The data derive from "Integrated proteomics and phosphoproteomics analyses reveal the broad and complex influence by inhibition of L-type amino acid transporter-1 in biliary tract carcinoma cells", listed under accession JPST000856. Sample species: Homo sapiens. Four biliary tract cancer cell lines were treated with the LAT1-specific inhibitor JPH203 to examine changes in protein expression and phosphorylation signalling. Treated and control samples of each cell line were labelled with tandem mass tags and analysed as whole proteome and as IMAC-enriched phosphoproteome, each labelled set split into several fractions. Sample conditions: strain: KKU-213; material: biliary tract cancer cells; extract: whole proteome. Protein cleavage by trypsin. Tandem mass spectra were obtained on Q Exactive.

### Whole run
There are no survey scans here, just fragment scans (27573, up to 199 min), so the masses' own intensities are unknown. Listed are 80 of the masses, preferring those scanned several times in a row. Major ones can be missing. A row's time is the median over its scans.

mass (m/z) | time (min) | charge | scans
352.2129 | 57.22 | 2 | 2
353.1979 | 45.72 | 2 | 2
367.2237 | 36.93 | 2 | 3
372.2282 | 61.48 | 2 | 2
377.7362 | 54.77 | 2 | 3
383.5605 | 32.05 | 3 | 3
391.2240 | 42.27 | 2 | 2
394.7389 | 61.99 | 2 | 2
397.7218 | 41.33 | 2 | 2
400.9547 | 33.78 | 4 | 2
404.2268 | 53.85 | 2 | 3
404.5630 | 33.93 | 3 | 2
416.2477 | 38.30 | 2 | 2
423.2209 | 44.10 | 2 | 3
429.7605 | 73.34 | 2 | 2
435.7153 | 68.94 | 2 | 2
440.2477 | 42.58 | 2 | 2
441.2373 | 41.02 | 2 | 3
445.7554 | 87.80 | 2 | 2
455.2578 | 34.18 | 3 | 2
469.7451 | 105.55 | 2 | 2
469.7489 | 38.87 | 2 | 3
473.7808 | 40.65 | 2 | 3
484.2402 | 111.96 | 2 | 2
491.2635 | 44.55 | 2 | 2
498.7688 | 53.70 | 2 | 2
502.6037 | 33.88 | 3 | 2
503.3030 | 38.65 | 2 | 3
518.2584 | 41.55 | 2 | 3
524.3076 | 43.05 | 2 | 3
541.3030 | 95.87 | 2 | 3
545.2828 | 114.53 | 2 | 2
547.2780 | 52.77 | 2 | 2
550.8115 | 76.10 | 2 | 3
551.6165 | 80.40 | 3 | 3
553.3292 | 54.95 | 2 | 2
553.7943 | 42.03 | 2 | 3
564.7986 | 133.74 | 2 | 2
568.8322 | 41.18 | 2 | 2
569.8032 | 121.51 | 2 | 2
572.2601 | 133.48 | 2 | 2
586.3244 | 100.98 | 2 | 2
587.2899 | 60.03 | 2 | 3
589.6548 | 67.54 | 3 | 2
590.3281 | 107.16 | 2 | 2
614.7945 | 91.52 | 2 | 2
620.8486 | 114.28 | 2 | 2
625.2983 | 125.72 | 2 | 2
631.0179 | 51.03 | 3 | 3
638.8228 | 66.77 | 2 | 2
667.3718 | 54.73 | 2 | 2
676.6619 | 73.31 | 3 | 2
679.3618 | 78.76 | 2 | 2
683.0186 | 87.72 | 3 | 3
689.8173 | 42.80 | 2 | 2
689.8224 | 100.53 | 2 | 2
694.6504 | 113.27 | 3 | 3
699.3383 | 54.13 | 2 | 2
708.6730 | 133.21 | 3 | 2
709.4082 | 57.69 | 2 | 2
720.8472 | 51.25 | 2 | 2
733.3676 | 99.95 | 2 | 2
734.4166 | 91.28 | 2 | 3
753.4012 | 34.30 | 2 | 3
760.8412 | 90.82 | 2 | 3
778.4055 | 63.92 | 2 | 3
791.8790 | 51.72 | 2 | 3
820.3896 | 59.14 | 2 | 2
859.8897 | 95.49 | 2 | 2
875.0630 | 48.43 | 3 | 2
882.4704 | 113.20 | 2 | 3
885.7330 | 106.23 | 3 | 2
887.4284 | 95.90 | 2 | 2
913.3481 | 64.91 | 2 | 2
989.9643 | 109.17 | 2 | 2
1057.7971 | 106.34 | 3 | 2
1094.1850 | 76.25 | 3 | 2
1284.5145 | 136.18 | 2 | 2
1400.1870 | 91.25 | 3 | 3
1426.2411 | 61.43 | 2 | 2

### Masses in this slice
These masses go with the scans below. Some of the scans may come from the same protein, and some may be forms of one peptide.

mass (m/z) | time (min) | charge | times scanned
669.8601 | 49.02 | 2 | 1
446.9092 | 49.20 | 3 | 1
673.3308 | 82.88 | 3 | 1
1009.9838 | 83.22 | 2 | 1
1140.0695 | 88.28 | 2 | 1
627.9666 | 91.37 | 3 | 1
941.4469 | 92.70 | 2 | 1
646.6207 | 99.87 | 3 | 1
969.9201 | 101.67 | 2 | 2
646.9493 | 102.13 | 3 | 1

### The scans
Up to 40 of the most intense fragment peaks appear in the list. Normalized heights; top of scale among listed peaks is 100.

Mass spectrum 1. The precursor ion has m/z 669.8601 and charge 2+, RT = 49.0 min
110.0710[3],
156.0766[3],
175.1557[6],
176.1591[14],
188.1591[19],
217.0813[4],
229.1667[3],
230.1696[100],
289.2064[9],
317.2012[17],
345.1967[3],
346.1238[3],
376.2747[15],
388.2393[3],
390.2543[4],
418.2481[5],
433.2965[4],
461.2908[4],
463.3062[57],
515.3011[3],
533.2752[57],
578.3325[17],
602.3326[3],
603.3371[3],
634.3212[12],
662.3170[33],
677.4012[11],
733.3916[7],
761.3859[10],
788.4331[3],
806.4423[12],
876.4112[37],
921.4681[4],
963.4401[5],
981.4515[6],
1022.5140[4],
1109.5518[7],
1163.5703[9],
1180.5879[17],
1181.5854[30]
Assigned peaks: 217.0813 [internal-TD]; 230.1696 [cleaved tag]; 289.2064 [a1]; 317.2012 [b1]; 346.1238 [internal-TDE]; 376.2747 [y1]; 390.2543 [a2]; 418.2481 [b2]; 463.3062 [y2]; 533.2752 [b3]; 578.3325 [y3]; 634.3212 [a4]; 662.3170 [b4]; 677.4012 [y4]; 733.3916 [a5]; 761.3859 [b5]; 788.4331 [y5-H2O]; 806.4423 [y5]; 876.4112 [b6]; 921.4681 [y6]; 963.4401 [b7]; 1022.5140 [y7]
Peptide: (tmt)-STDEVDSK(tmt) - 99%
From: Spectrin beta chain, non-erythrocytic 1 (SPTBN1, Q01082)

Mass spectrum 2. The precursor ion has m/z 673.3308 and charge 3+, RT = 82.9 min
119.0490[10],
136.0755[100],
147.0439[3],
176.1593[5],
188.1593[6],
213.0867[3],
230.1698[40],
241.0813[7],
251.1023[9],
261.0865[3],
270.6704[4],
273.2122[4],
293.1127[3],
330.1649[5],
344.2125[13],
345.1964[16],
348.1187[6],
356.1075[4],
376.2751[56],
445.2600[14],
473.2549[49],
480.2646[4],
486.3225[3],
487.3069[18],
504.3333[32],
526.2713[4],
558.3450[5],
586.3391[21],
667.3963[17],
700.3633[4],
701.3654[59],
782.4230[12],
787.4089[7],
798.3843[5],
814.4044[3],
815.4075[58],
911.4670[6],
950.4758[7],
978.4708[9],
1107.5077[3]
Assigned peaks: 136.0755 [Imm-Y]; 230.1698 [cleaved tag]; 293.1127 [internal-YE]; 344.2125 [b1]; 376.2751 [y1]; 445.2600 [a2]; 473.2549 [b2]; 486.3225 [y2-H2O]; 487.3069 [y2-NH3]; 504.3333 [y2]; 558.3450 [a3]; 586.3391 [b3]; 667.3963 [y3]; 701.3654 [b4]; 782.4230 [y4]; 787.4089 [a5]; 798.3843 [b5-NH3]; 815.4075 [b5]; 911.4670 [y5]; 950.4758 [a6]; 978.4708 [b6]; 1107.5077 [b7]
Peptide: (tmt)-NEIDNYEEDYQK(tmt) - 99%
From: Spectrin beta chain, non-erythrocytic 1 (SPTBN1, Q01082)

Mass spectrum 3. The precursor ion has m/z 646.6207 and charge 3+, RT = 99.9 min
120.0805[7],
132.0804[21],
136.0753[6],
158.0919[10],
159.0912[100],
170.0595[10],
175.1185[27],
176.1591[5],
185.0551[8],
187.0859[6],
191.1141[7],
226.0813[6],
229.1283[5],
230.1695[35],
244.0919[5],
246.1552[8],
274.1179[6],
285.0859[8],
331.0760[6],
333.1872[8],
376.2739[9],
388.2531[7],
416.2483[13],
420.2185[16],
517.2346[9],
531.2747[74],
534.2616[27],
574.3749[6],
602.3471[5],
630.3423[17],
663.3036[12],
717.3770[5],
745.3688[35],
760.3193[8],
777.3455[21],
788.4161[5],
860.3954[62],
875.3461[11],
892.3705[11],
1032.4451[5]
Assigned peaks: 158.0919 [y1-NH3]; 159.0912 [Imm-W]; 175.1185 [y1]; 226.0813 [internal-NE-H2O]; 229.1283 [y2-NH3]; 230.1695 [cleaved tag]; 244.0919 [internal-NE]; 246.1552 [y2]; 333.1872 [y3]; 388.2531 [a1]; 416.2483 [b1]; 420.2185 [y4]; 517.2346 [y5-NH3]; 531.2747 [b2]; 534.2616 [y5]; 602.3471 [a3]; 630.3423 [b3]; 663.3036 [y6]; 717.3770 [a4]; 745.3688 [b4]; 760.3193 [y7-NH3]; 777.3455 [y7]; 860.3954 [b5]; 875.3461 [y8-NH3]; 892.3705 [y8]
Peptide: (tmt)-WDVDDWDNENSSAR - 99%
From: Spectrin beta chain, non-erythrocytic 1 (SPTBN1, Q01082)

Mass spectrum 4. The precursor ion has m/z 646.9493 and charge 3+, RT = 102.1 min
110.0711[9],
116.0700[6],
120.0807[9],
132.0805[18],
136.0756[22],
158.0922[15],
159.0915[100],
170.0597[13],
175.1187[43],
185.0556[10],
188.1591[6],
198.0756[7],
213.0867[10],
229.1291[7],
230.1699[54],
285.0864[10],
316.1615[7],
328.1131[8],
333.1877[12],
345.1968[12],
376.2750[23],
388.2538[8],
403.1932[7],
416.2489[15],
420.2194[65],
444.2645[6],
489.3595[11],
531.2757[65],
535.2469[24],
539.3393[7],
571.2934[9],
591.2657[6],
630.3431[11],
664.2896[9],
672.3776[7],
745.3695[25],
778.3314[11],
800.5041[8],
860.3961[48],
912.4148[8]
Compared with scan 3, this peptide measures about 0.99 Da heavier. The peaks in common include scan 3's b1, b2, b3, b4, b5, y1, y3 and y4. Shifted by that mass: scan 3's y5 to 535.2469, y6 to 664.2896, y7 to 778.3314.
Assigned peaks: 158.0922 [y1-NH3]; 159.0915 [Imm-W]; 175.1187 [y1]; 229.1291 [y2-NH3]; 230.1699 [cleaved tag]; 316.1615 [y3-NH3]; 333.1877 [y3]; 388.2538 [a1]; 403.1932 [y4-NH3]; 416.2489 [b1]; 420.2194 [y4]; 531.2757 [b2]; 535.2469 [y5]; 630.3431 [b3]; 664.2896 [y6]; 745.3695 [b4]; 778.3314 [y7]; 860.3961 [b5]
Peptide: (tmt)-WDVDDWDNEN(deam)SSAR - 99%
From: Spectrin beta chain, non-erythrocytic 1 (SPTBN1, Q01082)

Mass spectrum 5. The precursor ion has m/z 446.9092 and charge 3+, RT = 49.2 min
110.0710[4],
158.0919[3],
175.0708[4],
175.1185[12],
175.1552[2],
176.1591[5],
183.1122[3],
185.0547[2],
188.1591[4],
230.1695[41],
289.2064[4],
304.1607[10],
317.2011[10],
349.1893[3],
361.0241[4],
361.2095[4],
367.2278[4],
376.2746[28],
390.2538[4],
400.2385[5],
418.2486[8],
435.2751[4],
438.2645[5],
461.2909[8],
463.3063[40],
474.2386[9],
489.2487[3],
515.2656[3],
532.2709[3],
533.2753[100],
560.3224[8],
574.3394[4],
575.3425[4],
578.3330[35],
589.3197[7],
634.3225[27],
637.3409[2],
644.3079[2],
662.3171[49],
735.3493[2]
Same neutral mass as scan 1, in a different charge state and at about the same time. The peaks in common include scan 1's b1, b2, b3, b4, y1, y2 and y3.
Assigned peaks: 230.1695 [cleaved tag]; 289.2064 [a1]; 317.2011 [b1]; 376.2746 [y1]; 390.2538 [a2]; 400.2385 [b2-H2O]; 418.2486 [b2]; 463.3063 [y2]; 515.2656 [b3-H2O]; 533.2753 [b3]; 560.3224 [y3-H2O]; 578.3330 [y3]; 634.3225 [a4]; 644.3079 [b4-H2O]; 662.3171 [b4]
Peptide: (tmt)-STDEVDSK(tmt) - 99%
From: Spectrin beta chain, non-erythrocytic 1 (SPTBN1, Q01082)

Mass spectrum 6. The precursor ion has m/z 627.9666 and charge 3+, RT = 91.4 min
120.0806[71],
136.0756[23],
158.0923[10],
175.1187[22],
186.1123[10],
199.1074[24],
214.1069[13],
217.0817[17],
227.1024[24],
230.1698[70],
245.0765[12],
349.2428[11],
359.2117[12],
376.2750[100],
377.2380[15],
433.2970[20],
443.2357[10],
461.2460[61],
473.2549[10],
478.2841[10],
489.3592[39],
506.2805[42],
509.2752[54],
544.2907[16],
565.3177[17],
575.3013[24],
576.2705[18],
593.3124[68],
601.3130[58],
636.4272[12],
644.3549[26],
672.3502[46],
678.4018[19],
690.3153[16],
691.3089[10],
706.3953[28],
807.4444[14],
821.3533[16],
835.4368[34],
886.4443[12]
Assigned peaks: 120.0806 [Imm-F]; 158.0923 [y1-NH3]; 175.1187 [y1]; 199.1074 [internal-EP-CO]; 217.0817 [internal-ES]; 227.1024 [internal-EP]; 230.1698 [cleaved tag]; 349.2428 [a1]; 377.2380 [b1]; 443.2357 [y4-H2O]; 461.2460 [y4]; 478.2841 [a2]; 506.2805 [b2]; 565.3177 [a3]; 575.3013 [b3-H2O]; 576.2705 [y5]; 593.3124 [b3]; 678.4018 [a4]; 690.3153 [y6]; 706.3953 [b4]; 807.4444 [a5]; 821.3533 [y7]; 835.4368 [b5]
Peptide: (tmt)-FESLEPEMNN(deam)QASR - 99%
From: Spectrin beta chain, non-erythrocytic 1 (SPTBN1, Q01082)

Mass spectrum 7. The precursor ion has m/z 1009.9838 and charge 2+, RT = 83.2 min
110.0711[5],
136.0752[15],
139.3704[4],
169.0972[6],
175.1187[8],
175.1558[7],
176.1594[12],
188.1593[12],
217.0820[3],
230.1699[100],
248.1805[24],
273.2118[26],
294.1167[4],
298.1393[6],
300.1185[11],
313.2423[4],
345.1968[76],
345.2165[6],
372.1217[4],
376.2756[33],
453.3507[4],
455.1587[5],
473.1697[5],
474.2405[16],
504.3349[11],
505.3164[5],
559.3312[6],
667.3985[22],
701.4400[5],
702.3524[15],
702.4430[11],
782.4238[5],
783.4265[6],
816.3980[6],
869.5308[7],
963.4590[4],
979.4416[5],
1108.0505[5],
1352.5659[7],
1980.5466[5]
Compared with scan 2, this peptide measures about 0.98 Da heavier. Recurring here: that scan's y1, y2, y3 and y4. Shifted by that mass: scan 2's b1 to 345.1968, b2 to 474.2405, b4 to 702.3524, b5 to 816.3980.
Assigned peaks: 136.0752 [Imm-Y]; 230.1699 [cleaved tag]; 345.1968 [b1]; 376.2756 [y1]; 474.2405 [b2]; 504.3349 [y2]; 559.3312 [a3]; 667.3985 [y3]; 702.3524 [b4]; 782.4238 [y4]; 816.3980 [b5]; 1352.5659 [b9]
Peptide: (tmt)-N(deam)EIDNYEEDYQK(tmt) - 99%
From: Spectrin beta chain, non-erythrocytic 1 (SPTBN1, Q01082)

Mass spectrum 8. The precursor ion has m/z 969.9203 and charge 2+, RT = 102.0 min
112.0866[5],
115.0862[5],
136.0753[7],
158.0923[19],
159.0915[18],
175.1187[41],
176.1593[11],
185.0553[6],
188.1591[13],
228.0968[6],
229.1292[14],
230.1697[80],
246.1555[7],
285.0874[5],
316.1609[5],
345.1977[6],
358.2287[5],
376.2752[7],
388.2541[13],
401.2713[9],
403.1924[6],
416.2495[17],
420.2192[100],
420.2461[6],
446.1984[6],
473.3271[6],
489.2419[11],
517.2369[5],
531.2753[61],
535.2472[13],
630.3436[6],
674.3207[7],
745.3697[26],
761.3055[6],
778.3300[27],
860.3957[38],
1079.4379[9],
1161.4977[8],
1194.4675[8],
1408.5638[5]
Same neutral mass as scan 4, in a different charge state and at about the same time. Shared peaks include that scan's b2, b3, b4, b5, y1, y4, y5 and y7.
Assigned peaks: 112.0866 [Imm-R-NH3]; 158.0923 [y1-NH3]; 159.0915 [Imm-W]; 175.1187 [y1]; 229.1292 [y2-NH3]; 230.1697 [cleaved tag]; 246.1555 [y2]; 316.1609 [y3-NH3]; 388.2541 [a1]; 403.1924 [y4-NH3]; 416.2495 [b1]; 420.2192 [y4]; 517.2369 [y5-H2O]; 531.2753 [b2]; 535.2472 [y5]; 630.3436 [b3]; 745.3697 [b4]; 761.3055 [y7-NH3]; 778.3300 [y7]; 860.3957 [b5]; 1079.4379 [y9]; 1161.4977 [b7]; 1194.4675 [y10]; 1408.5638 [y12]
Peptide: (tmt)-WDVDDWDNEN(deam)SSAR - 99%
From: Spectrin beta chain, non-erythrocytic 1 (SPTBN1, Q01082)

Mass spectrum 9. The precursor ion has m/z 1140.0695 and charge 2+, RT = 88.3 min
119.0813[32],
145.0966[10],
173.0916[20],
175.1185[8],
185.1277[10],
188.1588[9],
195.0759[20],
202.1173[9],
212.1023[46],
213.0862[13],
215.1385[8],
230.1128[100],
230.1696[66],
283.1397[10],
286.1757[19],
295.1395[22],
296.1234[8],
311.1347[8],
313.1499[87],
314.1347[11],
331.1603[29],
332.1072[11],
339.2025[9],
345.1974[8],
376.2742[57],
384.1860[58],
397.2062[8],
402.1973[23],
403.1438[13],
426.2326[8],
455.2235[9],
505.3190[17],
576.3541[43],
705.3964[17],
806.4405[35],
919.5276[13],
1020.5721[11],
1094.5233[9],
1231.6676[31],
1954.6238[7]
Assigned peaks: 145.0966 [internal-TA-CO]; 173.0916 [internal-TA]; 185.1277 [internal-AI]; 202.1173 [a2]; 212.1023 [b2-H2O]; 213.0862 [b2-NH3]; 215.1385 [internal-TL]; 230.1128 [b2]; 230.1696 [cleaved tag]; 286.1757 [internal-TAI]; 313.1499 [b3-H2O]; 314.1347 [b3-NH3]; 331.1603 [b3]; 332.1072 [internal-SED]; 376.2742 [y1]; 384.1860 [b4-H2O]; 402.1973 [b4]; 403.1438 [internal-ASED]; 426.2326 [internal-PNTL]; 505.3190 [y2]; 576.3541 [y3]; 705.3964 [y4]; 806.4405 [y5]; 919.5276 [y6]; 1020.5721 [y7]; 1231.6676 [y9]
Peptide: TQTAIASEDMPNTLTEAEK(tmt) - 99%
From: Spectrin beta chain, non-erythrocytic 1 (SPTBN1, Q01082)

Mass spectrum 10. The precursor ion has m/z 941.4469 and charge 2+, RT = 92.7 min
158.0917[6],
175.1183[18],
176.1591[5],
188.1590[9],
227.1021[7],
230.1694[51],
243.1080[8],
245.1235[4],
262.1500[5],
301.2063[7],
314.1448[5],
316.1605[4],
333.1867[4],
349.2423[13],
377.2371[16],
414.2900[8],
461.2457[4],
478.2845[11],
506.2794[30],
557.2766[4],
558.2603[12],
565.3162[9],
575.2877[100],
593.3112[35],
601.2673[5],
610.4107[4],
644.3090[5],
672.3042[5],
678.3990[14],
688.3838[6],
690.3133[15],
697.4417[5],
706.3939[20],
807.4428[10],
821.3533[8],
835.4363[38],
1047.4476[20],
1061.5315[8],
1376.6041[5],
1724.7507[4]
Same neutral mass as scan 6, in a different charge state. A modification may sit on another residue here, which would move the fragments between the two sites. The peaks in common include scan 6's b2, b3, b4, b5, y1, y4, y6 and y7.
Assigned peaks: 158.0917 [y1-NH3]; 175.1183 [y1]; 227.1021 [internal-EP]; 230.1694 [cleaved tag]; 243.1080 [internal-NQ]; 245.1235 [y2-NH3]; 262.1500 [y2]; 314.1448 [internal-NQA]; 316.1605 [y3-NH3]; 333.1867 [y3]; 349.2423 [a1]; 377.2371 [b1]; 461.2457 [y4]; 478.2845 [a2]; 506.2794 [b2]; 557.2766 [y5-H2O]; 558.2603 [y5-NH3]; 565.3162 [a3]; 575.2877 [y5]; 593.3112 [b3]; 672.3042 [y6-H2O]; 678.3990 [a4]; 688.3838 [b4-H2O]; 690.3133 [y6]; 706.3939 [b4]; 807.4428 [a5]; 821.3533 [y7]; 835.4363 [b5]; 1047.4476 [y9]; 1061.5315 [b7]; 1376.6041 [y12]
Peptide: (tmt)-FESLEPEMN(deam)NQASR - 99%
From: Spectrin beta chain, non-erythrocytic 1 (SPTBN1, Q01082)

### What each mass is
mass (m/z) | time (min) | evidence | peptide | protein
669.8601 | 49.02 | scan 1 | (tmt)-STDEVDSK(tmt) | SPTBN1
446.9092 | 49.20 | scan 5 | (tmt)-STDEVDSK(tmt) | SPTBN1
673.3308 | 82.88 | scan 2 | (tmt)-NEIDNYEEDYQK(tmt) | SPTBN1
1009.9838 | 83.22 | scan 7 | (tmt)-N(deam)EIDNYEEDYQK(tmt) | SPTBN1
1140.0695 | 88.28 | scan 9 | TQTAIASEDMPNTLTEAEK(tmt) | SPTBN1
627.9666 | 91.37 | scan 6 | (tmt)-FESLEPEMNN(deam)QASR | SPTBN1
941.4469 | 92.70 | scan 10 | (tmt)-FESLEPEMN(deam)NQASR | SPTBN1
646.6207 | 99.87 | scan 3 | (tmt)-WDVDDWDNENSSAR | SPTBN1
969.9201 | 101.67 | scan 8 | (tmt)-WDVDDWDNEN(deam)SSAR | SPTBN1
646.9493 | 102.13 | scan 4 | (tmt)-WDVDDWDNEN(deam)SSAR | SPTBN1

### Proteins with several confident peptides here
- Scans 1, 2, 3, 4, 5, 6, 7, 8, 9 and 10: 5 peptides of Spectrin beta chain, non-erythrocytic 1 (SPTBN1, Q01082). These scans cover residues 25-38, 891-904, 1081-1099, 1109-1120 and 1452-1459 of its 2364 residues.